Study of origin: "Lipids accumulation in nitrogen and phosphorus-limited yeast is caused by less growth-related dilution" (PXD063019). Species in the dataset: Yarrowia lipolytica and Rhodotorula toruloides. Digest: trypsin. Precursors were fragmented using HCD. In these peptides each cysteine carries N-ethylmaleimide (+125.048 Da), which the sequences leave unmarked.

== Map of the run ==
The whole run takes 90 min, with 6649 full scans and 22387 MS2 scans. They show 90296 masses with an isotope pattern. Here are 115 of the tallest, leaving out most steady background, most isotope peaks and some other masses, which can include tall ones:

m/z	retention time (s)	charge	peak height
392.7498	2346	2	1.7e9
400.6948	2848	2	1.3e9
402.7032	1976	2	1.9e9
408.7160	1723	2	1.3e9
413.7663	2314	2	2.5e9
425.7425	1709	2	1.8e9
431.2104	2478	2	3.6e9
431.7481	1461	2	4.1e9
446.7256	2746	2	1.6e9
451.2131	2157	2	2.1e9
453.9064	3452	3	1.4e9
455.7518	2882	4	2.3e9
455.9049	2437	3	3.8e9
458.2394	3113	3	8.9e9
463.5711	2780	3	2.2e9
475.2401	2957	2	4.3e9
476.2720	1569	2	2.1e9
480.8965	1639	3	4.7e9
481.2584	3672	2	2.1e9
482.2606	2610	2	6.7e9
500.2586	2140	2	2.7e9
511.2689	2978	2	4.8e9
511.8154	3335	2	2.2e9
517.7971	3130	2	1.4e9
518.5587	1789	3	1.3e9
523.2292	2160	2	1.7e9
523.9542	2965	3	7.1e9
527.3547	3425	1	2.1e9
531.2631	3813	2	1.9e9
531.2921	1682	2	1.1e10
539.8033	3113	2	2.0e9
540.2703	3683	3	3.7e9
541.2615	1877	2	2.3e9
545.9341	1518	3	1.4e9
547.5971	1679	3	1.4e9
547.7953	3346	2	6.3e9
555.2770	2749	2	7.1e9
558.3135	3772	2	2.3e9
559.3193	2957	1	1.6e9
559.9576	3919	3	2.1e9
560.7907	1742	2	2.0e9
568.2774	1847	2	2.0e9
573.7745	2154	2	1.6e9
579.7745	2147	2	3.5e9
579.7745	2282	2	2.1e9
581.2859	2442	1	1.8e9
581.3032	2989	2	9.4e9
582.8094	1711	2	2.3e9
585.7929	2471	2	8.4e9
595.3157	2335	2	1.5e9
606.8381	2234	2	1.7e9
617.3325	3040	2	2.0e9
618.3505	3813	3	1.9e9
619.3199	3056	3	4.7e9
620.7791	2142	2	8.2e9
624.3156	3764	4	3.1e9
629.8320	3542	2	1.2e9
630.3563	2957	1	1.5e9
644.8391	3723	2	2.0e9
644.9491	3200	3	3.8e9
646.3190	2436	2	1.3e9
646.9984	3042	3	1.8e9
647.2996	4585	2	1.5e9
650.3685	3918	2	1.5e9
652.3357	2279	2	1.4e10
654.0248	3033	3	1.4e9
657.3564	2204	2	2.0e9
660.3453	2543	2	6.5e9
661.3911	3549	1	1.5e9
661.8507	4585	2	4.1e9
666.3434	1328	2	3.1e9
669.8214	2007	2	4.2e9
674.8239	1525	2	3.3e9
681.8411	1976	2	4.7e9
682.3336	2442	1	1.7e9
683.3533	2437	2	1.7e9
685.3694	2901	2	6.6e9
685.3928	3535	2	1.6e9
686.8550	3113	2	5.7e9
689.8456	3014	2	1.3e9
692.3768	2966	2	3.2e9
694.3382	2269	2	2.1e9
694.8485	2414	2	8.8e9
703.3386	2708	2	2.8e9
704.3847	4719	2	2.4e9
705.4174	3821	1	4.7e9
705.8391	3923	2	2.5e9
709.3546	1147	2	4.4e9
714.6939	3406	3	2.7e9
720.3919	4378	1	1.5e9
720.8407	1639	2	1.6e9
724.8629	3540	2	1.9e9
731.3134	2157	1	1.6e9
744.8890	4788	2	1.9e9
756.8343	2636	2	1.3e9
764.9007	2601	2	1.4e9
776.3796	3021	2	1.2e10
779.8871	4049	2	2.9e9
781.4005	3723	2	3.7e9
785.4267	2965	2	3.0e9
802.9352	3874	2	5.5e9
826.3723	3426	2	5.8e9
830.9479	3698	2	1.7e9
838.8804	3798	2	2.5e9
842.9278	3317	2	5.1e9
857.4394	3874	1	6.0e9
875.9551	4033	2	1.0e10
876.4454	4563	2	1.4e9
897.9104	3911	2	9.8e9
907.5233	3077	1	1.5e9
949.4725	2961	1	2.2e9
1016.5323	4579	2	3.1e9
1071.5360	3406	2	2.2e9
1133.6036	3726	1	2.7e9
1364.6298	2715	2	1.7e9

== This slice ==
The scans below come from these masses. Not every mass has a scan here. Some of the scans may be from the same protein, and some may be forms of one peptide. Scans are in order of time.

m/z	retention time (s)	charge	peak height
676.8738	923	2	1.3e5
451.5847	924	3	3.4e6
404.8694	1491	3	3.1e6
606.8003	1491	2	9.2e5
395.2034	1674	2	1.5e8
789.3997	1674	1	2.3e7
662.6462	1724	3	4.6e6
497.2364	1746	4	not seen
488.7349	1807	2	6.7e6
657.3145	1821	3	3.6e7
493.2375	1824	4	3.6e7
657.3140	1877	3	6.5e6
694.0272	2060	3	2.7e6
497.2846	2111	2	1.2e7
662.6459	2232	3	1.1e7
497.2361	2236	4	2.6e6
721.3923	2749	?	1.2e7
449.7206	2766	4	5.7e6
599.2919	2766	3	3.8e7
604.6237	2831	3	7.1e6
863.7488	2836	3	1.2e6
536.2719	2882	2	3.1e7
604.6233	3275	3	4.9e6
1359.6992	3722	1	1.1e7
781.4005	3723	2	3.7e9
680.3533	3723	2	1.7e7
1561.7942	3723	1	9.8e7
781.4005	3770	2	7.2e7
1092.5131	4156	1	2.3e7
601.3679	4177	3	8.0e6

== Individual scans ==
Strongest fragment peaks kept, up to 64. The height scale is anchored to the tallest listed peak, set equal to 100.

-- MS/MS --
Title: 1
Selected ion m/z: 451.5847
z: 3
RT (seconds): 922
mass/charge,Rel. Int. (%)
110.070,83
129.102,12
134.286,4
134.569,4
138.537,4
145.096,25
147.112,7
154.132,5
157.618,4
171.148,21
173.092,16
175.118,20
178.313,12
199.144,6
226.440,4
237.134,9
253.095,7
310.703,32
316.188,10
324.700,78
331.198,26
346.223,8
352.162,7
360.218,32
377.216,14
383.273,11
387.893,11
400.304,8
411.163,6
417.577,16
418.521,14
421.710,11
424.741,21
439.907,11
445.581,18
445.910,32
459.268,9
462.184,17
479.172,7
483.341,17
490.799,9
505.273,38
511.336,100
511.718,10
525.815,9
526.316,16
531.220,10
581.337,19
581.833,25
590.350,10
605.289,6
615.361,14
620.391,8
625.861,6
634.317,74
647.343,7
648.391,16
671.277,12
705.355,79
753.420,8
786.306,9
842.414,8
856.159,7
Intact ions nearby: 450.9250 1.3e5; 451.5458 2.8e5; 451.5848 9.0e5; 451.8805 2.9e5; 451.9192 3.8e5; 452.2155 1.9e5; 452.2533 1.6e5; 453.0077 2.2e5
Marked peaks: {"175.118": "y1 +R", "377.216": "y3 +TT", "505.273": "y4 +Q", "634.317": "y5 +E", "705.355": "y6 +A", "842.414": "y7 +H", "421.710": "y7 2+", "383.273": "b3 +RLL", "511.336": "b4 +Q", "648.391": "b5 +H", "324.700": "b5 2+", "360.218": "b6 2+ +A", "424.741": "b7 2+ +E", "316.188": "b5-NH3 2+", "483.341": "a4", "445.581": "prec-H2O 3+", "445.910": "prec-NH3 3+", "110.070": "Imm-H"}
Candidates, best first:
#1 RLLQHAEQTTR	99%
Protein: BY PROTMAP: gi|472580417|gb|EMS18221.1| kinesin family member 11 [Rhodosporidium toruloides NP11] gi|647403675|emb|CDR49759.1| RHTO0S32e00254g1_1 [Rhodosporidium toruloides] (FGENESH: predicted gene_16.23, A0A0K3CV08)

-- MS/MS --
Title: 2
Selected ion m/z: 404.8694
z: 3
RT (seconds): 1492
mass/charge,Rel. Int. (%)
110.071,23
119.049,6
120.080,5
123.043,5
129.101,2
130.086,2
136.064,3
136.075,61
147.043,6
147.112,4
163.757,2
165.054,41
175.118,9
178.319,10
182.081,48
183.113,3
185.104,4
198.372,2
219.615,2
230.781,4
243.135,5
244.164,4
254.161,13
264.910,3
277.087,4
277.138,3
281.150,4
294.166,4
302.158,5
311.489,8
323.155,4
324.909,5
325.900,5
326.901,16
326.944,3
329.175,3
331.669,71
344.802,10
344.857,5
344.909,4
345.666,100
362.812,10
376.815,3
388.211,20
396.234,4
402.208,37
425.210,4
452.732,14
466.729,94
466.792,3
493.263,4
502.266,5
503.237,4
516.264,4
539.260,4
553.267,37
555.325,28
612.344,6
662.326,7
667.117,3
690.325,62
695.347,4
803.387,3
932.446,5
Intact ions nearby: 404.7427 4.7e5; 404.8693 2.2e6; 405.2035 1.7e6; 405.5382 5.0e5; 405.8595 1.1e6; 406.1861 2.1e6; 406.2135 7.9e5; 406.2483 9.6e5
Marked peaks: {"182.081": "y1 +Y", "281.150": "y2 +V", "294.166": "b2 +RH", "425.210": "b3 +M", "553.267": "b4 +Q", "277.138": "b4 2+", "690.325": "b5 +H", "345.666": "b5 2+", "402.208": "b6 2+ +I", "932.446": "b7 +E", "466.729": "b7 2+", "516.264": "b8 2+ +V", "662.326": "a5", "243.135": "internal IE", "110.071": "Imm-H", "136.075": "Imm-Y"}
Candidates, best first:
#1 RHMQHIEVY	99%
Protein: Glutamine synthetase (RHTO0S_13e04434g, A0A061BC96)

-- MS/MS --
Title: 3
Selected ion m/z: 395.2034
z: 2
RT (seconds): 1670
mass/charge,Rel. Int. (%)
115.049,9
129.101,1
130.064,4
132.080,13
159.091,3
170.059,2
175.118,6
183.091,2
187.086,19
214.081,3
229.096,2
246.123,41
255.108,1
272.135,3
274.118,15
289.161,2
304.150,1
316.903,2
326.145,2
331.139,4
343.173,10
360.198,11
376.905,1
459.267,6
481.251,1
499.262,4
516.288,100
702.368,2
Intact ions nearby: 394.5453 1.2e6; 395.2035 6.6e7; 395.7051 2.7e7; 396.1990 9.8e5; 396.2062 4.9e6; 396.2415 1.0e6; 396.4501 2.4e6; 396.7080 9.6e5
Marked peaks: {"175.118": "y1 +R", "289.161": "y2 +N", "360.198": "y3 +A", "459.267": "y4 +V", "516.288": "y5 +G", "702.368": "y6 +W", "274.118": "b2 +SW", "331.139": "b3 +G", "272.135": "y2-NH3", "343.173": "y3-NH3", "499.262": "y5-NH3", "246.123": "a2", "159.091": "Imm-W"}
Candidates, best first:
#1 SWGVANR	99%
Protein: Glutamine synthetase (RHTO0S_13e04434g, A0A061BC96)

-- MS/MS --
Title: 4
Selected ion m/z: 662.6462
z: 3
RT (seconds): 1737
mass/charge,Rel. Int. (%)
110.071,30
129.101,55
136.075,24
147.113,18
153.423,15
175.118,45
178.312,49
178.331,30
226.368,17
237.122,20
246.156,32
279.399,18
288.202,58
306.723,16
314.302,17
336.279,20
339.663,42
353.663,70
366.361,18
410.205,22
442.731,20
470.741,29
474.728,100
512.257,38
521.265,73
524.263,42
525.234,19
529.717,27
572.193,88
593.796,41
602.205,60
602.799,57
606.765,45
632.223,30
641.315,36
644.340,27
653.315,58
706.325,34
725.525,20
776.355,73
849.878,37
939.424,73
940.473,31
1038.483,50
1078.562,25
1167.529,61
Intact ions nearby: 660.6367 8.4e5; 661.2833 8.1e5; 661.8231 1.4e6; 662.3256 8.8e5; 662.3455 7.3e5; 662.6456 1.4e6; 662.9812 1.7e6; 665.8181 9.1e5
Marked peaks: {"175.118": "y1 +R", "288.202": "y2 +L", "776.355": "y7", "939.424": "y8 +Y", "1038.483": "y9 +V", "1167.529": "y10 +E", "706.325": "b5", "353.663": "b5 2+", "410.205": "b6 2+ +I", "474.728": "b7 2+ +E", "524.263": "b8 2+ +V", "849.878": "b14 2+", "641.315": "prec-CH4SO 3+", "110.071": "Imm-H", "136.075": "Imm-Y"}
Candidates, best first:
#1 RHM(ox)QHIEVYGSDNDLR	90%
Protein: Glutamine synthetase (RHTO0S_13e04434g, A0A061BC96)

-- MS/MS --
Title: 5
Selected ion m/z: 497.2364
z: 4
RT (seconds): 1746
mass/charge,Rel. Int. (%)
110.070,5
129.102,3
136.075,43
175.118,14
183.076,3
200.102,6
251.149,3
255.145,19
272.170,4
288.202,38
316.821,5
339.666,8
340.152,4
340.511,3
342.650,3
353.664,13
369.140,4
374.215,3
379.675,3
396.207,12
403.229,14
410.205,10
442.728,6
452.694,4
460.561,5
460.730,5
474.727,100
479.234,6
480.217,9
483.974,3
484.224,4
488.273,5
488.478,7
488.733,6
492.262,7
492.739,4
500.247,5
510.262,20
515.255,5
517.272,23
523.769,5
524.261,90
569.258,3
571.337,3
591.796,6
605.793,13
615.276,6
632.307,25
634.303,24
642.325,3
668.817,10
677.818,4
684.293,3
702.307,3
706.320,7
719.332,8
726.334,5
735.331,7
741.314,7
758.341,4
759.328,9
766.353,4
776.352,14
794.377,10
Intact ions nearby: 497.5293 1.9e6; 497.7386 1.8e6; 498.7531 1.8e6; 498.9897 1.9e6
Same neutral mass as scan 4, in a different charge state and at about the same time. The peaks in common include that scan's b5, b5 2+, b6 2+, b7 2+, b8 2+, y1, y2 and y7.
Marked peaks: {"175.118": "y1 +R", "288.202": "y2 +L", "403.229": "y3 +D", "517.272": "y4 +N", "719.332": "y6 +SD", "776.352": "y7 +G", "569.258": "b4", "706.320": "b5 +H", "353.664": "b5 2+", "410.205": "b6 2+ +I", "474.727": "b7 2+ +E", "316.821": "b7 3+", "524.261": "b8 2+ +V", "605.793": "b9 2+ +Y", "634.303": "b10 2+ +G", "677.818": "b11 2+ +S", "735.331": "b12 2+ +D", "500.247": "y4-NH3", "615.276": "y5-NH3", "702.307": "y6-NH3", "758.341": "y7-H2O", "759.328": "y7-NH3", "379.675": "y7-H2O 2+", "642.325": "b5-CH4SO", "515.255": "b8-H2O 2+", "668.817": "b11-H2O 2+", "726.334": "b12-H2O 2+", "492.739": "prec-H2O 4+", "251.149": "internal HI", "110.070": "Imm-H", "136.075": "Imm-Y"}
Candidates, best first:
#1 RHM(ox)QHIEVYGSDNDLR	99%
Protein: Glutamine synthetase (RHTO0S_13e04434g, A0A061BC96)

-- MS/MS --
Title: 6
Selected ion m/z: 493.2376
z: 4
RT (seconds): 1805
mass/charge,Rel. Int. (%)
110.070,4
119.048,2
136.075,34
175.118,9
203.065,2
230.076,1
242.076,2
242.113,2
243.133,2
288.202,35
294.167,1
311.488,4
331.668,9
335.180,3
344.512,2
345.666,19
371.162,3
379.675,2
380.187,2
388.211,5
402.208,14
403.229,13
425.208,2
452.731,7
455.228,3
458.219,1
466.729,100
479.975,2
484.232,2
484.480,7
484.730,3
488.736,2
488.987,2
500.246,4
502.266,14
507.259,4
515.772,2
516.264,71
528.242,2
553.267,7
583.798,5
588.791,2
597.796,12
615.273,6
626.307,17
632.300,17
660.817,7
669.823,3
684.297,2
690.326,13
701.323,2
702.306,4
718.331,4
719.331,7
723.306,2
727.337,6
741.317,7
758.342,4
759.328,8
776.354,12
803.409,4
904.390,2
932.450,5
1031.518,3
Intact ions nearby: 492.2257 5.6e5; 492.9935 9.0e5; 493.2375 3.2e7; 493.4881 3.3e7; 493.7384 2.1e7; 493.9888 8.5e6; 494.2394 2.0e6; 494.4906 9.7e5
Relative to scan 5, the neutral mass is about 16.00 Da lighter. Recurring here: that scan's y1, y2, y3, y6 and y7. Moved by the same mass, divided by the ion's charge: that scan's b4 to 553.267, b5 to 690.326, b5 2+ to 345.666, b6 2+ to 402.208, b7 2+ to 466.729.
Marked peaks: {"175.118": "y1 +R", "288.202": "y2 +L", "403.229": "y3 +D", "632.300": "y5 +DN", "719.331": "y6 +S", "776.354": "y7 +G", "294.167": "b2 +RH", "425.208": "b3 +M", "553.267": "b4 +Q", "690.326": "b5 +H", "345.666": "b5 2+", "803.409": "b6 +I", "402.208": "b6 2+", "932.450": "b7 +E", "466.729": "b7 2+", "311.488": "b7 3+", "1031.518": "b8 +V", "516.264": "b8 2+", "344.512": "b8 3+", "597.796": "b9 2+ +Y", "626.307": "b10 2+ +G", "669.823": "b11 2+ +S", "727.337": "b12 2+ +D", "500.246": "y4-NH3", "615.273": "y5-NH3", "701.323": "y6-H2O", "702.306": "y6-NH3", "758.342": "y7-H2O", "759.328": "y7-NH3", "379.675": "y7-H2O 2+", "458.219": "b7-NH3 2+", "507.259": "b8-H2O 2+", "588.791": "b9-H2O 2+", "660.817": "b11-H2O 2+", "718.331": "b12-H2O 2+", "488.736": "prec-H2O 4+", "203.065": "internal SD", "230.076": "internal DN", "243.133": "internal IE", "110.070": "Imm-H", "136.075": "Imm-Y", "488.987": "prec-H2O 4+ isotope"}
Candidates, best first:
#1 RHMQHIEVYGSDNDLR	99%
Protein: Glutamine synthetase (RHTO0S_13e04434g, A0A061BC96)

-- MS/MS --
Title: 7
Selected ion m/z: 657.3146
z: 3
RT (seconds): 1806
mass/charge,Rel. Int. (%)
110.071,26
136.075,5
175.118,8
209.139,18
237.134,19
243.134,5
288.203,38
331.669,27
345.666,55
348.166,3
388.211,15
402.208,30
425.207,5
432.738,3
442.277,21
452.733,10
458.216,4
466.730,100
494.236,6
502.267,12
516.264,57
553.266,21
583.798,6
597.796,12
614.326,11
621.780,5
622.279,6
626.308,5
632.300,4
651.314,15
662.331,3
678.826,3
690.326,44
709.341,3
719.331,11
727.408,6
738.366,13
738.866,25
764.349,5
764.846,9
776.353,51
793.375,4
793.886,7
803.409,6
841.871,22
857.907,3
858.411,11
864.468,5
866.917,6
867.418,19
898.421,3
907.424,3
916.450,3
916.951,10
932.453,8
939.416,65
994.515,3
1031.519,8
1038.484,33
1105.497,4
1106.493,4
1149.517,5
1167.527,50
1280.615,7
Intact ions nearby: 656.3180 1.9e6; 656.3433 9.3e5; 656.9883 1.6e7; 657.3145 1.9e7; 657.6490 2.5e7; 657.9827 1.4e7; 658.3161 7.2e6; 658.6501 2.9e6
The same neutral mass as scan 6, in a different charge state and at about the same time. Recurring here: that scan's b8 2+, b9 2+, b10 2+, y1, y2, y5, y6 and y7.
Marked peaks: {"175.118": "y1 +R", "288.203": "y2 +L", "632.300": "y5 +DND", "719.331": "y6 +S", "776.353": "y7 +G", "939.416": "y8 +Y", "1038.484": "y9 +V", "1167.527": "y10 +E", "1280.615": "y11 +I", "709.341": "y12 2+ +H", "907.424": "y15 2+ +HMQ", "425.207": "b3 +RHM", "553.266": "b4 +Q", "690.326": "b5 +H", "345.666": "b5 2+", "803.409": "b6 +I", "402.208": "b6 2+", "932.453": "b7 +E", "466.730": "b7 2+", "1031.519": "b8 +V", "516.264": "b8 2+", "597.796": "b9 2+ +Y", "626.308": "b10 2+ +G", "841.871": "b14 2+", "898.421": "b15 2+ +L", "1149.517": "y10-H2O", "458.216": "b7-NH3 2+", "662.331": "a5", "651.314": "prec-H2O 3+", "243.134": "internal IE", "110.071": "Imm-H", "136.075": "Imm-Y"}
Candidates, best first:
#1 RHMQHIEVYGSDNDLR	99%
Protein: Glutamine synthetase (RHTO0S_13e04434g, A0A061BC96)
Likely interfering peptide: HVEQPEQQEHLGDGPIR, 3+, precursor 656.99. Ions: b2 237.134, y4 442.277, b4 494.236, y6 614.326, y7 727.408, y8 864.468, b9 1105.497

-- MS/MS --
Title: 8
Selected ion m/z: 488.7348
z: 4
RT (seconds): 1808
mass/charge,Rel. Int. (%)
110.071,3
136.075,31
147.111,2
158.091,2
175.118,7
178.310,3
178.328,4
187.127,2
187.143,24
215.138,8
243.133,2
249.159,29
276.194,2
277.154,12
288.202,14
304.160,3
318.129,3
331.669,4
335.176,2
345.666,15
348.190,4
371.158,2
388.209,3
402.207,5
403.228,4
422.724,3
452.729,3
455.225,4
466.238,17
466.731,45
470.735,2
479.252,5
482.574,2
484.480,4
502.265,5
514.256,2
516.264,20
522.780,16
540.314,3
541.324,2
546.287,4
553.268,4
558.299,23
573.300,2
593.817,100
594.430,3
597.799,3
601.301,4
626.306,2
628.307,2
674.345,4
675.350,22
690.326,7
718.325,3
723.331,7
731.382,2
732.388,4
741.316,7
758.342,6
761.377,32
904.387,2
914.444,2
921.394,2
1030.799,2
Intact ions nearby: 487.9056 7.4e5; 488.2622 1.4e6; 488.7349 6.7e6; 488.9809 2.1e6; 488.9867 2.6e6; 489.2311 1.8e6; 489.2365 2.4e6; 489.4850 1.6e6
Marked peaks: {"175.118": "y1 +R", "288.202": "y2 +L", "403.228": "y3 +D", "758.342": "y7", "921.394": "y8 +Y", "553.268": "b4", "690.326": "b5 +H", "345.666": "b5 2+", "402.207": "b6 2+ +I", "466.731": "b7 2+ +E", "516.264": "b8 2+ +V", "597.799": "b9 2+ +Y", "626.306": "b10 2+ +G", "718.325": "b12 2+ +SD(-h2o)", "158.091": "y1-NH3", "741.316": "y7-NH3", "371.158": "y7-NH3 2+", "904.387": "y8-NH3", "914.444": "b7-H2O", "484.480": "prec-NH3 4+", "110.071": "Imm-H", "136.075": "Imm-Y"}
Candidates, best first:
#1 RHMQHIEVYGSD(-h2o)NDLR	50%
#2 RHMQHIEVYGS(-h2o)DNDLR	40%
#3 other	10%
Localization is not certain.
Protein: Glutamine synthetase (RHTO0S_13e04434g, A0A061BC96)

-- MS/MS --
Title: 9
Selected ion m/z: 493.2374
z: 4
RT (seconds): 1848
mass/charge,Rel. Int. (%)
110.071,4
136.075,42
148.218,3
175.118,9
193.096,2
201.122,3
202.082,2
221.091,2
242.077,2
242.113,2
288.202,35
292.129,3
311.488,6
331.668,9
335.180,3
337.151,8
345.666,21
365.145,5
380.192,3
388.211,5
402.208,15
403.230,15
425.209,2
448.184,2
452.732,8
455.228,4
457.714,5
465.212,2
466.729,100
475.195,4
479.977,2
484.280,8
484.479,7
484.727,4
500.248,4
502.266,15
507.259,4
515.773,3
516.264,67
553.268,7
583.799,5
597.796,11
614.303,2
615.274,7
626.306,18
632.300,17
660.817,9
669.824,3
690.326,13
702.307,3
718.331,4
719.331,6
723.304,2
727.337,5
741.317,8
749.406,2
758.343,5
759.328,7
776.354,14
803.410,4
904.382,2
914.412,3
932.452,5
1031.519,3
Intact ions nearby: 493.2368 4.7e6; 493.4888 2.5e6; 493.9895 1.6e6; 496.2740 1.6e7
Same precursor as scan 6. Shared peaks include that scan's b11 2+, b12 2+, y1, y2, y3, y5, y6 and y7.
Marked peaks: {"175.118": "y1 +R", "288.202": "y2 +L", "403.230": "y3 +D", "632.300": "y5 +DN", "719.331": "y6 +S", "776.354": "y7 +G", "425.209": "b3 +RHM", "553.268": "b4 +Q", "690.326": "b5 +H", "345.666": "b5 2+", "803.410": "b6 +I", "402.208": "b6 2+", "932.452": "b7 +E", "466.729": "b7 2+", "311.488": "b7 3+", "1031.519": "b8 +V", "516.264": "b8 2+", "597.796": "b9 2+ +Y", "626.306": "b10 2+ +G", "669.824": "b11 2+ +S", "727.337": "b12 2+ +D", "500.248": "y4-NH3", "615.274": "y5-NH3", "702.307": "y6-NH3", "758.343": "y7-H2O", "759.328": "y7-NH3", "337.151": "b5-NH3 2+", "507.259": "b8-H2O 2+", "660.817": "b11-H2O 2+", "718.331": "b12-H2O 2+", "193.096": "internal YG-CO", "221.091": "internal YG", "380.192": "internal HIE", "110.071": "Imm-H", "136.075": "Imm-Y"}
Candidates, best first:
#1 RHMQHIEVYGSDNDLR	99%
Protein: Glutamine synthetase (RHTO0S_13e04434g, A0A061BC96)

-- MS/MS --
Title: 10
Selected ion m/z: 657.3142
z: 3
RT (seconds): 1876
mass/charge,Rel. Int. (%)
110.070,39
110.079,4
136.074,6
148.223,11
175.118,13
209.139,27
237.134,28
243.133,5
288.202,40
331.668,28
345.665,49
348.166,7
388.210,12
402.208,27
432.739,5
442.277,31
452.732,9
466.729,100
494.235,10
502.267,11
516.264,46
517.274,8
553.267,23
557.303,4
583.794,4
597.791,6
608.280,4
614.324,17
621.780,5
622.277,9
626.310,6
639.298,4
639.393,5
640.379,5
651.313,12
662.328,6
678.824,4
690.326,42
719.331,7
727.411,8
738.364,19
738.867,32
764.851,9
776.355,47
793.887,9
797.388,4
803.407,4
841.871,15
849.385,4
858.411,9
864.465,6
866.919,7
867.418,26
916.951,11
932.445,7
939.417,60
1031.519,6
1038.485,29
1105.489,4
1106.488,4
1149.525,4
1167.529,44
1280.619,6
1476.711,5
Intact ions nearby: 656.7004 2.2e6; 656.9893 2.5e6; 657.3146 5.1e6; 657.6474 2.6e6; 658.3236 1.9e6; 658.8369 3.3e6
The same neutral mass as scan 9, at another charge and at about the same time. Shared peaks include scan 9's b8, b8 2+, b9 2+, b10 2+, y1, y2, y6 and y7.
Marked peaks: {"175.118": "y1 +R", "288.202": "y2 +L", "517.274": "y4 +ND", "719.331": "y6 +SD", "776.355": "y7 +G", "939.417": "y8 +Y", "1038.485": "y9 +V", "1167.529": "y10 +E", "1280.619": "y11 +I", "553.267": "b4", "690.326": "b5 +H", "345.665": "b5 2+", "803.407": "b6 +I", "402.208": "b6 2+", "932.445": "b7 +E", "466.729": "b7 2+", "1031.519": "b8 +V", "516.264": "b8 2+", "597.791": "b9 2+ +Y", "626.310": "b10 2+ +G", "841.871": "b14 2+", "1149.525": "y10-H2O", "764.851": "y13-NH3 2+", "662.328": "a5", "651.313": "prec-H2O 3+", "243.133": "internal IE", "110.070": "Imm-H", "136.074": "Imm-Y"}
Candidates, best first:
#1 RHMQHIEVYGSDNDLR	99%
Protein: Glutamine synthetase (RHTO0S_13e04434g, A0A061BC96)

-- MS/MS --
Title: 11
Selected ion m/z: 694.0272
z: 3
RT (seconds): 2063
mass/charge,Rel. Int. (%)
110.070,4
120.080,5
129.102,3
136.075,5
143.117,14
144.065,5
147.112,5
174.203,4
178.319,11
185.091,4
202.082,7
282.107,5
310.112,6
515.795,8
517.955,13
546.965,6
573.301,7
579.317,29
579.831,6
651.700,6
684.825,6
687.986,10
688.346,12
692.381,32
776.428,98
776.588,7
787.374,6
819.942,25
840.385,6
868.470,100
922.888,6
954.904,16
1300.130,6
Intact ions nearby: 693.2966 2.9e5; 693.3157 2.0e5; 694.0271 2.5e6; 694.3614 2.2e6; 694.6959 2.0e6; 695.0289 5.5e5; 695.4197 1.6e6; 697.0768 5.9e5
Marked peaks: {"515.795": "y9 2+", "579.831": "y10 2+ +Q", "692.381": "y12 2+ +PQ", "776.428": "y14 2+ +PA", "819.942": "y15 2+ +S", "868.470": "y16 2+ +P", "579.317": "y16 3+", "144.065": "b1 +(ac)-T", "688.346": "prec-NH3 3+", "185.091": "internal PS", "202.082": "internal SN", "110.070": "Imm-H"}
Candidates, best first:
#1 (ac)-TSNPSPAPQQPASRPHLPR	90%
Protein: FGENESH: predicted gene_1.494 protein (FGENESH: predicted gene_1.494, A0A0K3C729)

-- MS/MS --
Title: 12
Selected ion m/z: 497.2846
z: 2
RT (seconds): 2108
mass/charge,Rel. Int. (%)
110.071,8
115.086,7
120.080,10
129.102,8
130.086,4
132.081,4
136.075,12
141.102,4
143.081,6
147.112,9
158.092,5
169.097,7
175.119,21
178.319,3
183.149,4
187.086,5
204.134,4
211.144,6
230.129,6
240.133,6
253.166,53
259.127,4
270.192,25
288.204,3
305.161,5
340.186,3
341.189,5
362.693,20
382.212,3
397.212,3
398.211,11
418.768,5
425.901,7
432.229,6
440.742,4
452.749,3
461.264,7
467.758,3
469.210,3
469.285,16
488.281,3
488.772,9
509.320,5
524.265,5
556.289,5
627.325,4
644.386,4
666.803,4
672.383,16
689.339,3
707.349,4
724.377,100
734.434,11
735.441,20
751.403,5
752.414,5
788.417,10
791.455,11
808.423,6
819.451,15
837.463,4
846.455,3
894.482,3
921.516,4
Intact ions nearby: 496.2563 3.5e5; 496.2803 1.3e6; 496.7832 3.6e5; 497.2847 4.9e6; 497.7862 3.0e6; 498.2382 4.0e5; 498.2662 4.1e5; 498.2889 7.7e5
Marked peaks: {"175.119": "y1 +R", "556.289": "y4 +AYF", "627.325": "y5 +A", "724.377": "y6 +P", "362.693": "y6 2+", "440.742": "y7 2+ +R", "270.192": "b2 +LR", "509.320": "b5 +PAA", "672.383": "b6 +Y", "819.451": "b7 +F", "158.092": "y1-NH3", "305.161": "y2-NH3", "707.349": "y6-NH3", "432.229": "y7-NH3 2+", "253.166": "b2-NH3", "644.386": "a6", "791.455": "a7", "488.281": "prec-H2O 2+", "488.772": "prec-NH3 2+", "115.086": "internal AA-CO", "141.102": "internal PA-CO", "143.081": "internal AA", "169.097": "internal PA", "240.133": "internal PAA", "120.080": "Imm-F", "136.075": "Imm-Y"}
Candidates, best first:
#1 LRPAAYFR	99%
Protein: Glutamine synthetase (RHTO0S_13e04434g, A0A061BC96)

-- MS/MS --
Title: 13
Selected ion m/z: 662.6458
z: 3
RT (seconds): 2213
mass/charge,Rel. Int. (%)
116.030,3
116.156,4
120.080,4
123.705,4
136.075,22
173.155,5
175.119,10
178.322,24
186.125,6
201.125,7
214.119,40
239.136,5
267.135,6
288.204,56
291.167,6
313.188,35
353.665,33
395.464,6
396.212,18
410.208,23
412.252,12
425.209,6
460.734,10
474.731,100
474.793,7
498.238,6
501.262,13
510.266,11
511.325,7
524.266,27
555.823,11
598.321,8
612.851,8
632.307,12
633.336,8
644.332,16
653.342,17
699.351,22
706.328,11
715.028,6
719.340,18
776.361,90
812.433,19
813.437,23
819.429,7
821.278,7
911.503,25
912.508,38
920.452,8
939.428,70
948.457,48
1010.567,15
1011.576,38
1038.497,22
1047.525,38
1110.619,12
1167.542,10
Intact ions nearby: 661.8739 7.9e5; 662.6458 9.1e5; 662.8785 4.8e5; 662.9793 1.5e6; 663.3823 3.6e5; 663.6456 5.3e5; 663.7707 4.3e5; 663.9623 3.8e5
Same neutral mass as scan 5, at another charge, but 8 min later. Recurring here: that scan's b5 2+, b6 2+, b7 2+, b8 2+, y1, y2, y6 and y7.
Marked peaks: {"175.119": "y1 +R", "288.204": "y2 +L", "632.307": "y5 +DND", "719.340": "y6 +S", "776.361": "y7 +G", "939.428": "y8 +Y", "1038.497": "y9 +V", "1167.542": "y10 +E", "706.328": "b5", "353.665": "b5 2+", "410.208": "b6 2+ +I", "948.457": "b7 +E", "474.731": "b7 2+", "1047.525": "b8 +V", "524.266": "b8 2+", "136.075": "Imm-Y"}
Candidates, best first:
#1 RHM(ox)QHIEVYGSDNDLR	99%
Protein: Glutamine synthetase (RHTO0S_13e04434g, A0A061BC96)

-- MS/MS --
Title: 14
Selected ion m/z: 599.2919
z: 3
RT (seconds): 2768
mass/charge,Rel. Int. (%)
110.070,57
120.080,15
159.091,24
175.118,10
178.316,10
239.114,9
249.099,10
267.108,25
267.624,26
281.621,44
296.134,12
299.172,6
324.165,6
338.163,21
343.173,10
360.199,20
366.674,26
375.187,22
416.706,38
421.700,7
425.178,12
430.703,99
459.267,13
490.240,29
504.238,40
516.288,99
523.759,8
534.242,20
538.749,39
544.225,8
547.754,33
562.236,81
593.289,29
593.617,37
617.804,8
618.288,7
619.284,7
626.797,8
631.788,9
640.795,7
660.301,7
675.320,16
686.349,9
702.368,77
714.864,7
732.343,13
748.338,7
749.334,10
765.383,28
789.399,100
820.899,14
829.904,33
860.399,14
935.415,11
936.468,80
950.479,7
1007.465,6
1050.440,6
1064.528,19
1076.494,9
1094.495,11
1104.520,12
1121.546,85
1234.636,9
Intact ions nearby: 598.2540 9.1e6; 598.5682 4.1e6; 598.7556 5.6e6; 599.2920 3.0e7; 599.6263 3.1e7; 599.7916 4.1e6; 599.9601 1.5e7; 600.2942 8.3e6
Relative to scan 3, this peptide measures about 1006.46 Da heavier. The peaks in common include that scan's y1, y3, y4, y5 and y6.
Marked peaks: {"175.118": "y1 +R", "360.199": "y3 +AN", "459.267": "y4 +V", "516.288": "y5 +G", "702.368": "y6 +W", "789.399": "y7 +S", "936.468": "y8 +F", "1064.528": "y9 +Q", "1121.546": "y10 +G", "1234.636": "y11 +I", "686.349": "y12 2+ +H", "714.864": "y13 2+ +G", "765.383": "y14 2+ +T", "829.904": "y15 2+ +E", "267.108": "b2 +HE", "425.178": "b4 +TG", "562.236": "b5 +H", "281.621": "b5 2+", "675.320": "b6 +I", "338.163": "b6 2+", "732.343": "b7 +G", "366.674": "b7 2+", "860.399": "b8 +Q", "430.703": "b8 2+", "1007.465": "b9 +F", "504.238": "b9 2+", "1094.495": "b10 +S", "547.754": "b10 2+", "640.795": "b11 2+ +W", "343.173": "y3-NH3", "523.759": "y9-H2O 2+", "1104.520": "y10-NH3", "820.899": "y15-H2O 2+", "249.099": "b2-H2O", "544.225": "b5-H2O", "421.700": "b8-H2O 2+", "1076.494": "b10-H2O", "538.749": "b10-H2O 2+", "631.788": "b11-H2O 2+", "660.301": "b12-H2O 2+", "239.114": "a2", "534.242": "a5", "593.289": "prec-H2O 3+", "593.617": "prec-NH3 3+", "296.134": "internal TGH", "299.172": "internal IGQ", "110.070": "Imm-H", "120.080": "Imm-F", "159.091": "Imm-W"}
Candidates, best first:
#1 HETGHIGQFSWGVANR	99%
Protein: Glutamine synthetase (RHTO0S_13e04434g, A0A061BC96)

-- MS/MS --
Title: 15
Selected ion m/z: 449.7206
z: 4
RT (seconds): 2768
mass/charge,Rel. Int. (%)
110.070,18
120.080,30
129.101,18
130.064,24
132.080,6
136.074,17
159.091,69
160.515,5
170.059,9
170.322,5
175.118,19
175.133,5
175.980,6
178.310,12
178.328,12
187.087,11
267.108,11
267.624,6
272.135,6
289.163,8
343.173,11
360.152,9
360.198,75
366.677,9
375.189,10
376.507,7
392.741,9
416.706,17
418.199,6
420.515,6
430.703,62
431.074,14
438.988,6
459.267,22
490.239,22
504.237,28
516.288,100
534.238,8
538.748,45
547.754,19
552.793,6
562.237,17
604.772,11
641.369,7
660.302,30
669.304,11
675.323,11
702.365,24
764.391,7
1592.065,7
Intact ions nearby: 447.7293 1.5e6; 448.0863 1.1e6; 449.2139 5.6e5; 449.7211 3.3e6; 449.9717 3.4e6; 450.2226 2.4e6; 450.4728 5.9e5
Same neutral mass as scan 14, at another charge and at about the same time. Shared peaks include that scan's b8 2+, b9 2+, b10 2+, y1, y3, y4, y5 and y6.
Marked peaks: {"175.118": "y1 +R", "289.163": "y2 +N", "360.198": "y3 +A", "459.267": "y4 +V", "516.288": "y5 +G", "702.365": "y6 +W", "267.108": "b2 +HE", "562.237": "b5 +TGH", "675.323": "b6 +I", "366.677": "b7 2+ +G", "430.703": "b8 2+ +Q", "504.237": "b9 2+ +F", "547.754": "b10 2+ +S", "669.304": "b12 2+ +WG", "272.135": "y2-NH3", "343.173": "y3-NH3", "538.748": "b10-H2O 2+", "660.302": "b12-H2O 2+", "534.238": "a5", "110.070": "Imm-H", "120.080": "Imm-F", "159.091": "Imm-W"}
Candidates, best first:
#1 HETGHIGQFSWGVANR	99%
Protein: Glutamine synthetase (RHTO0S_13e04434g, A0A061BC96)

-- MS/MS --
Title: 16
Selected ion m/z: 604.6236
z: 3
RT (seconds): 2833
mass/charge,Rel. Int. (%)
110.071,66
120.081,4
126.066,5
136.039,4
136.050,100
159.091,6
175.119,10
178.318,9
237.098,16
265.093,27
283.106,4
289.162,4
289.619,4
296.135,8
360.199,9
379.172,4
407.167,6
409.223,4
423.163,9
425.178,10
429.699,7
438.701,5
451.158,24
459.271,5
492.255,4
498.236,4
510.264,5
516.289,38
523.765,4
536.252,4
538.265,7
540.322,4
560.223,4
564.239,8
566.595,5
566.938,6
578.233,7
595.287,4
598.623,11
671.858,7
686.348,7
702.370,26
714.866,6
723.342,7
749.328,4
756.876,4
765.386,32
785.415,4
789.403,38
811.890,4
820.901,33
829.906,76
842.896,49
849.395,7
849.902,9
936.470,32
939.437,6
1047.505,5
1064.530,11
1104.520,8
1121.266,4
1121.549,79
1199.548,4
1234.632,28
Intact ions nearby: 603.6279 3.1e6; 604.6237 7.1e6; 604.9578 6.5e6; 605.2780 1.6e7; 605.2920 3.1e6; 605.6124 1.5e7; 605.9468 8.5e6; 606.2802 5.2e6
Compared with scan 14, this peptide measures about 16.00 Da heavier. Shared peaks include scan 14's y8, y9, y10, y11, y12 2+, y13 2+, y14 2+ and y15 2+. Shifted by that mass, divided by the ion's charge: that scan's b2 to 283.106, b5 to 578.233, b5 2+ to 289.619, b8 2+ to 438.701.
Marked peaks: {"175.119": "y1 +R", "289.162": "y2 +N", "360.199": "y3 +A", "459.271": "y4 +V", "516.289": "y5 +G", "702.370": "y6 +W", "789.403": "y7 +S", "936.470": "y8 +F", "1064.530": "y9 +Q", "1121.549": "y10 +G", "1234.632": "y11 +I", "686.348": "y12 2+ +H", "714.866": "y13 2+ +G", "765.386": "y14 2+ +T", "829.906": "y15 2+ +E", "283.106": "b2 +H(ox)E", "578.233": "b5 +TGH", "289.619": "b5 2+", "438.701": "b8 2+ +IGQ", "1047.505": "y9-NH3", "523.765": "y9-H2O 2+", "1104.520": "y10-NH3", "756.876": "y14-NH3 2+", "820.901": "y15-H2O 2+", "265.093": "b2-H2O", "423.163": "b4-H2O", "560.223": "b5-H2O", "429.699": "b8-H2O 2+", "126.066": "a1", "598.623": "prec-H2O 3+", "296.135": "internal TGH", "409.223": "internal TGHI", "425.178": "internal ETGH", "110.071": "Imm-H", "120.081": "Imm-F", "159.091": "Imm-W"}
Candidates, best first:
#1 H(ox)ETGHIGQFSWGVANR	90%
Protein: Glutamine synthetase (RHTO0S_13e04434g, A0A061BC96)

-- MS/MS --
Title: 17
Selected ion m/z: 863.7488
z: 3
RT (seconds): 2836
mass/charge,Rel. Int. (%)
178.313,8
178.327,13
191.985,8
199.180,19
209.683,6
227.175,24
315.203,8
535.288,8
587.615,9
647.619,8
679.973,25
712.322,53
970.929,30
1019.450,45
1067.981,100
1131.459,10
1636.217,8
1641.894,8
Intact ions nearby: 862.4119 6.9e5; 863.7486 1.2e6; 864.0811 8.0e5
Marked peaks: {"315.203": "y3 +PAK", "970.929": "y20 2+", "1019.450": "y21 2+ +P", "1067.981": "y22 2+ +P", "227.175": "b2 +IL", "199.180": "a2"}
Candidates, best first:
#1 ILLDPPPPSASSAASGSHDETDEPAK	60%
#2 other	40%
Protein: FGENESH: predicted gene_3.601 protein (FGENESH: predicted gene_3.601, A0A0K3C9A0), if the peptide is right

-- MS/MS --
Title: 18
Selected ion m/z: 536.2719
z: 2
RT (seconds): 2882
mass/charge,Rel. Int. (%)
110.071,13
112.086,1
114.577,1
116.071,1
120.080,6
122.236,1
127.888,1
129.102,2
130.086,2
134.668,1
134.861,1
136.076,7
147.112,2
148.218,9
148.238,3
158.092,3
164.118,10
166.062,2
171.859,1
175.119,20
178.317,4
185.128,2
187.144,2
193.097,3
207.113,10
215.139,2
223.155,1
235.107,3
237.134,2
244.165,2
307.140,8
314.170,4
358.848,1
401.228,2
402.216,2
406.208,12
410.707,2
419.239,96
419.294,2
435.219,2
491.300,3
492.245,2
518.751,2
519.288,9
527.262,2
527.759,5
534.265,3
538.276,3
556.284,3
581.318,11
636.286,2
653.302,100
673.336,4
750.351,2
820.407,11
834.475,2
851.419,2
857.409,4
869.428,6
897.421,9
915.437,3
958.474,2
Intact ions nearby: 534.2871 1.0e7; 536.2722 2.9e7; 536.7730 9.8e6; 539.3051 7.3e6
Marked peaks: {"175.119": "y1 +R", "419.239": "y3 +PF", "534.265": "y4 +D", "235.107": "b2 +AY", "538.276": "b4 +FR", "653.302": "b5 +D", "750.351": "b6 +P", "897.421": "b7 +F", "158.092": "y1-NH3", "401.228": "y3-H2O", "402.216": "y3-NH3", "673.336": "y5-NH3", "820.407": "y6-NH3", "410.707": "y6-NH3 2+", "207.113": "a2", "869.428": "a7", "527.262": "prec-H2O 2+", "527.759": "prec-NH3 2+", "112.086": "Imm-R-NH3", "120.080": "Imm-F", "136.076": "Imm-Y"}
Candidates, best first:
#1 AYFRDPFR	98%
Protein: Glutamine synthetase (RHTO0S_13e04434g, A0A061BC96)

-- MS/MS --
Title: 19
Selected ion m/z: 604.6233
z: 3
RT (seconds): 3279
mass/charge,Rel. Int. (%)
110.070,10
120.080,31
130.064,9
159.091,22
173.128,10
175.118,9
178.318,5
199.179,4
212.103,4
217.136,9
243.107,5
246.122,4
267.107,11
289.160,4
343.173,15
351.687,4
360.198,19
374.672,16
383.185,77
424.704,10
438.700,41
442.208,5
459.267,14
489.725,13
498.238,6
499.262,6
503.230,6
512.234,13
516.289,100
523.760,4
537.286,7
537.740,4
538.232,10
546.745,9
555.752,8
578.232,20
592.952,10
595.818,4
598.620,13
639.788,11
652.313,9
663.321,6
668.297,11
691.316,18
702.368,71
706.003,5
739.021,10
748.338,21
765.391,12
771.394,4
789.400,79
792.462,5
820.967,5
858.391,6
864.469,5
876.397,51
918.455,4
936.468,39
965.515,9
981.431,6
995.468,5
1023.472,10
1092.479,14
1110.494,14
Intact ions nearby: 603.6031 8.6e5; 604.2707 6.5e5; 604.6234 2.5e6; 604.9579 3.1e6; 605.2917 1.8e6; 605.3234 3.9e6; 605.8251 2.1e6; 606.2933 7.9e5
The same precursor as scan 16, but 7 min later. A modification may sit on another residue here, which would move the fragments between the two sites. Shared peaks include scan 16's y1, y2, y3, y4, y5, y6, y7 and y8.
Marked peaks: {"175.118": "y1 +R", "289.160": "y2 +N", "360.198": "y3 +A", "459.267": "y4 +V", "516.289": "y5 +G", "702.368": "y6 +W", "351.687": "y6 2+", "789.400": "y7 +S", "936.468": "y8 +F", "267.107": "b2 +HE", "578.232": "b5 +TGH(ox)", "691.316": "b6 +I", "748.338": "b7 +G", "374.672": "b7 2+", "876.397": "b8 +Q", "438.700": "b8 2+", "1023.472": "b9 +F", "512.234": "b9 2+", "1110.494": "b10 +S", "555.752": "b10 2+", "343.173": "y3-NH3", "499.262": "y5-NH3", "771.394": "y7-H2O", "918.455": "y8-H2O", "523.760": "y9-H2O 2+", "858.391": "b8-H2O", "503.230": "b9-H2O 2+", "1092.479": "b10-H2O", "546.745": "b10-H2O 2+", "639.788": "b11-H2O 2+", "668.297": "b12-H2O 2+", "663.321": "a6", "995.468": "a9", "598.620": "prec-H2O 3+", "110.070": "Imm-H", "120.080": "Imm-F", "159.091": "Imm-W"}
Candidates, best first:
#1 HETGH(ox)IGQFSWGVANR	60%
#2 H(ox)ETGHIGQFSWGVANR	10%
#3 other	30%
Localization is not certain.
Protein: Glutamine synthetase (RHTO0S_13e04434g, A0A061BC96), if the peptide is right

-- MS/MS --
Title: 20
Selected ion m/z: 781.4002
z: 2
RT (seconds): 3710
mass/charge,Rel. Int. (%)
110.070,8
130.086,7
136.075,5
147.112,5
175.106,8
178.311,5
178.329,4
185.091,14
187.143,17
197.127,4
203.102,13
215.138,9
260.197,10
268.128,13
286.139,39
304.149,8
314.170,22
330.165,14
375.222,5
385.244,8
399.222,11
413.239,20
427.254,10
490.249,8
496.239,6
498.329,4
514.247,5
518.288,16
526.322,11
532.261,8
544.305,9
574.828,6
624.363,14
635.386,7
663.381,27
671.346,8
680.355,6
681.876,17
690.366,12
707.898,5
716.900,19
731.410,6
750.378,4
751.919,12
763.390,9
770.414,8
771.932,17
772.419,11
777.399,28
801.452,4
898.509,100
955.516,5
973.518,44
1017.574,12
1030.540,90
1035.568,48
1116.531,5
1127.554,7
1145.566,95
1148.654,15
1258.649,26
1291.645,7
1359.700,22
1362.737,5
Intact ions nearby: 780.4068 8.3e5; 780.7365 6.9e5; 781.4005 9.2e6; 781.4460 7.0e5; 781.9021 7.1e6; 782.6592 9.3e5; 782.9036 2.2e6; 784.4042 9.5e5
Marked peaks: {"147.112": "y1 +K", "260.197": "y2 +L", "375.222": "y3 +D", "490.249": "y4 +D", "690.366": "y6 +SI", "777.399": "y7 +S", "973.518": "y9 +PV", "1030.540": "y10 +G", "1145.566": "y11 +D", "1258.649": "y12 +L", "1359.700": "y13 +T", "680.355": "y13 2+", "203.102": "b2 +TT", "304.149": "b3 +T", "532.261": "b5 +LD", "130.086": "y1-NH3", "955.516": "y9-H2O", "1127.554": "y11-H2O", "671.346": "y13-H2O 2+", "185.091": "b2-H2O", "286.139": "b3-H2O", "399.222": "b4-H2O", "514.247": "b5-H2O", "175.106": "a2", "187.143": "internal TL-CO", "197.127": "internal PV", "215.138": "internal TL", "330.165": "internal TLD"}
Candidates, best first:
#1 TTTLDGPVSSIDDLK	99%
Protein: Glutamine synthetase (RHTO0S_13e04434g, A0A061BC96)

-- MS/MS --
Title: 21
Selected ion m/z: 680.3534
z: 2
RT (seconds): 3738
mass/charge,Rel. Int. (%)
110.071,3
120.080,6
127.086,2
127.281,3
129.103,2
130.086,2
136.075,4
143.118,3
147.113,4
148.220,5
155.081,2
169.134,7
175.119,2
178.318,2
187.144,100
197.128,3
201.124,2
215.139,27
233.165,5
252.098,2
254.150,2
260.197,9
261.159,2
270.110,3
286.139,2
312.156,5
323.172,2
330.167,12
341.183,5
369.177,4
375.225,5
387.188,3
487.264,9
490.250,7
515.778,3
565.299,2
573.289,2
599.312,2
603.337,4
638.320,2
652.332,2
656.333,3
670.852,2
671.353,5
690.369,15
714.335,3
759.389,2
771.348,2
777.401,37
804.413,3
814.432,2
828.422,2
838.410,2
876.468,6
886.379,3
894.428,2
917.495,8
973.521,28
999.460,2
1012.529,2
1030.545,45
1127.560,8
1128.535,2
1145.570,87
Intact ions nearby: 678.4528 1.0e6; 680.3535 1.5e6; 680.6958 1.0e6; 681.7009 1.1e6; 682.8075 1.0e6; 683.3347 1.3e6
Against scan 20, the neutral mass is about 202.09 Da lighter. The two peak together, so the shorter may have broken off the longer in the ion source. Shared peaks include that scan's y2, y3, y4, y6, y7, y9, y10 and y11. Shifted by that mass: scan 20's b5 to 330.167 (b3 here).
Marked peaks: {"147.113": "y1 +K", "260.197": "y2 +L", "375.225": "y3 +D", "490.250": "y4 +D", "603.337": "y5 +I", "690.369": "y6 +S", "777.401": "y7 +S", "876.468": "y8 +V", "973.521": "y9 +P", "487.264": "y9 2+", "1030.545": "y10 +G", "515.778": "y10 2+", "1145.570": "y11 +D", "573.289": "y11 2+", "215.139": "b2 +TL", "330.167": "b3 +D", "387.188": "b4 +G", "129.103": "y1-H2O", "130.086": "y1-NH3", "759.389": "y7-H2O", "1012.529": "y10-H2O", "1127.560": "y11-H2O", "1128.535": "y11-NH3", "197.128": "b2-H2O", "312.156": "b3-H2O", "369.177": "b4-H2O", "565.299": "b6-H2O", "652.332": "b7-H2O", "187.144": "a2", "671.353": "prec-H2O 2+", "127.086": "internal GP-CO", "155.081": "internal GP", "201.124": "internal SI", "254.150": "internal GPV", "270.110": "internal DGP", "286.139": "internal LDG", "341.183": "internal GPVS"}
Candidates, best first:
#1 TLDGPVSSIDDLK	99%
Protein: Glutamine synthetase (RHTO0S_13e04434g, A0A061BC96)

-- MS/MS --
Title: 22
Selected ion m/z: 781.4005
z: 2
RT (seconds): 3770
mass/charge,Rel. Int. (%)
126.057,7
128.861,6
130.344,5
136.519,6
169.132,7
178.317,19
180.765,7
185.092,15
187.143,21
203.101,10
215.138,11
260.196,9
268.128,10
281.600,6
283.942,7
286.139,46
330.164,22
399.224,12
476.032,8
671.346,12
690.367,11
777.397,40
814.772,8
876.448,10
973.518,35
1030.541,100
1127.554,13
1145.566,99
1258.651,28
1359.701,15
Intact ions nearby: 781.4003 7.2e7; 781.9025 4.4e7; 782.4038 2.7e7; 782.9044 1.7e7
Same precursor as scan 20. Recurring here: that scan's y2, y6, y7, y9, y10, y11, y12 and y13.
Marked peaks: {"260.196": "y2 +LK", "690.367": "y6", "777.397": "y7 +S", "973.518": "y9 +PV", "1030.541": "y10 +G", "1145.566": "y11 +D", "1258.651": "y12 +L", "1359.701": "y13 +T", "203.101": "b2 +TT", "1127.554": "y11-H2O", "671.346": "y13-H2O 2+", "185.092": "b2-H2O", "286.139": "b3-H2O", "399.224": "b4-H2O", "187.143": "internal TL-CO", "215.138": "internal TL", "330.164": "internal TLD"}
Candidates, best first:
#1 TTTLDGPVSSIDDLK	99%
Protein: Glutamine synthetase (RHTO0S_13e04434g, A0A061BC96)

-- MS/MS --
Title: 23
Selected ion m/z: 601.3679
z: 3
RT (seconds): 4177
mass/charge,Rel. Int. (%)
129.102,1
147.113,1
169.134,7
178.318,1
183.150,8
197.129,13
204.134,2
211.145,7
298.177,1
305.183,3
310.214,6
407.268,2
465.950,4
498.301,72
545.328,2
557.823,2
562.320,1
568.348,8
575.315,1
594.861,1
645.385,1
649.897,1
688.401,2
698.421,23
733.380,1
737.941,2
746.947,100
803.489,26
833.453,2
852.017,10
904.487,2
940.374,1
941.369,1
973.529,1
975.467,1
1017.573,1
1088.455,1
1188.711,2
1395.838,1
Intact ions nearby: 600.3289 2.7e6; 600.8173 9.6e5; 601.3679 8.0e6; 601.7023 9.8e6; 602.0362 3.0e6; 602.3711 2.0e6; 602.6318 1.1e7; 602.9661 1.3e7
Marked peaks: {"147.113": "y1 +K", "204.134": "y2 +G", "305.183": "y3 +T", "562.320": "y6 +TGV", "649.897": "y13 2+", "1395.838": "y14 +P", "698.421": "y14 2+", "746.947": "y15 2+ +P", "498.301": "y15 3+", "803.489": "y16 2+ +L", "852.017": "y17 2+ +P", "568.348": "y17 3+", "197.129": "b2 +VP", "310.214": "b3 +L", "407.268": "b4 +P", "129.102": "y1-H2O", "737.941": "y15-H2O 2+", "169.134": "a2", "183.150": "internal PL-CO", "211.145": "internal PL", "298.177": "internal PSL"}
Candidates, best first:
#1 VPLPPLARPSLVTGVTGK	99%
Protein: BY PROTMAP: gi|472580417|gb|EMS18221.1| kinesin family member 11 [Rhodosporidium toruloides NP11] gi|647403675|emb|CDR49759.1| RHTO0S32e00254g1_1 [Rhodosporidium toruloides] (FGENESH: predicted gene_16.23, A0A0K3CV08)

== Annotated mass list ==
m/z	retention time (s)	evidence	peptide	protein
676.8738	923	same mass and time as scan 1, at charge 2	RLLQHAEQTTR	BY PROTMAP: gi|472580417|gb|EMS18221.1| kinesin family member 11 [Rhodosporidium toruloides NP11] gi|647403675|emb|CDR49759.1| RHTO0S32e00254g1_1 [Rhodosporidium toruloides] (A0A0K3CV08)
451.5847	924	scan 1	RLLQHAEQTTR	BY PROTMAP: gi|472580417|gb|EMS18221.1| kinesin family member 11 [Rhodosporidium toruloides NP11] gi|647403675|emb|CDR49759.1| RHTO0S32e00254g1_1 [Rhodosporidium toruloides] (A0A0K3CV08)
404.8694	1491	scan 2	RHMQHIEVY	Glutamine synthetase (A0A061BC96)
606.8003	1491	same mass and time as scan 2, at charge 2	RHMQHIEVY	Glutamine synthetase (A0A061BC96)
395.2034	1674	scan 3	SWGVANR	Glutamine synthetase (A0A061BC96)
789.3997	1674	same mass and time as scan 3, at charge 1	SWGVANR	Glutamine synthetase (A0A061BC96)
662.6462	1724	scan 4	RHM(ox)QHIEVYGSDNDLR	Glutamine synthetase (A0A061BC96)
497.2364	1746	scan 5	RHM(ox)QHIEVYGSDNDLR	Glutamine synthetase (A0A061BC96)
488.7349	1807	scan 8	RHMQHIEVYGSD(-h2o)NDLR (site uncertain)	Glutamine synthetase (A0A061BC96)
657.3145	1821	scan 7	RHMQHIEVYGSDNDLR	Glutamine synthetase (A0A061BC96)
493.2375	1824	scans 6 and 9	RHMQHIEVYGSDNDLR	Glutamine synthetase (A0A061BC96)
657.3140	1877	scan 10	RHMQHIEVYGSDNDLR	Glutamine synthetase (A0A061BC96)
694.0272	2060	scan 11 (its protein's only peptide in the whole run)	(ac)-TSNPSPAPQQPASRPHLPR	FGENESH: predicted gene_1.494 protein (A0A0K3C729) (rests on one peptide)
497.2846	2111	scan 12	LRPAAYFR	Glutamine synthetase (A0A061BC96)
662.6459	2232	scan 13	RHM(ox)QHIEVYGSDNDLR	Glutamine synthetase (A0A061BC96)
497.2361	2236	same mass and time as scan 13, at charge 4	RHM(ox)QHIEVYGSDNDLR	Glutamine synthetase (A0A061BC96)
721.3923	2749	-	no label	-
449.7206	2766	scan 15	HETGHIGQFSWGVANR	Glutamine synthetase (A0A061BC96)
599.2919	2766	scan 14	HETGHIGQFSWGVANR	Glutamine synthetase (A0A061BC96)
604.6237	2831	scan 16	H(ox)ETGHIGQFSWGVANR	Glutamine synthetase (A0A061BC96)
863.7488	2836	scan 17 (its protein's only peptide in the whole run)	ILLDPPPPSASSAASGSHDETDEPAK (uncertain)	FGENESH: predicted gene_3.601 protein (A0A0K3C9A0), if the peptide is right (rests on one peptide)
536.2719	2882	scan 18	AYFRDPFR	Glutamine synthetase (A0A061BC96)
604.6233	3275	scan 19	HETGH(ox)IGQFSWGVANR (uncertain)	Glutamine synthetase (A0A061BC96), if the peptide is right
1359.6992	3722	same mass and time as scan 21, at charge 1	TLDGPVSSIDDLK	Glutamine synthetase (A0A061BC96)
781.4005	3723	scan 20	TTTLDGPVSSIDDLK	Glutamine synthetase (A0A061BC96)
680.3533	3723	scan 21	TLDGPVSSIDDLK	Glutamine synthetase (A0A061BC96)
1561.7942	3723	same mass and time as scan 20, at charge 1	TTTLDGPVSSIDDLK	Glutamine synthetase (A0A061BC96)
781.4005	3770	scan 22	TTTLDGPVSSIDDLK	Glutamine synthetase (A0A061BC96)
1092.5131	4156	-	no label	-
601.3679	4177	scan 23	VPLPPLARPSLVTGVTGK	BY PROTMAP: gi|472580417|gb|EMS18221.1| kinesin family member 11 [Rhodosporidium toruloides NP11] gi|647403675|emb|CDR49759.1| RHTO0S32e00254g1_1 [Rhodosporidium toruloides] (A0A0K3CV08)

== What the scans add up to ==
- Scans 1 and 23: 2 peptides of BY PROTMAP: gi|472580417|gb|EMS18221.1| kinesin family member 11 [Rhodosporidium toruloides NP11] gi|647403675|emb|CDR49759.1| RHTO0S32e00254g1_1 [Rhodosporidium toruloides] (FGENESH: predicted gene_16.23, A0A0K3CV08). These scans cover residues 740-750 and 1112-1129 of its 1162 residues.
- Scans 2, 3, 4, 5, 6, 7, 8, 9, 10, 12, 13, 14, 15, 16, 18, 20, 21 and 22: 8 peptides of Glutamine synthetase (RHTO0S_13e04434g, A0A061BC96). These scans cover residues 45-59, 80-91, 281-296 and 301-316 of its 360 residues. Scan 19 may belong here too.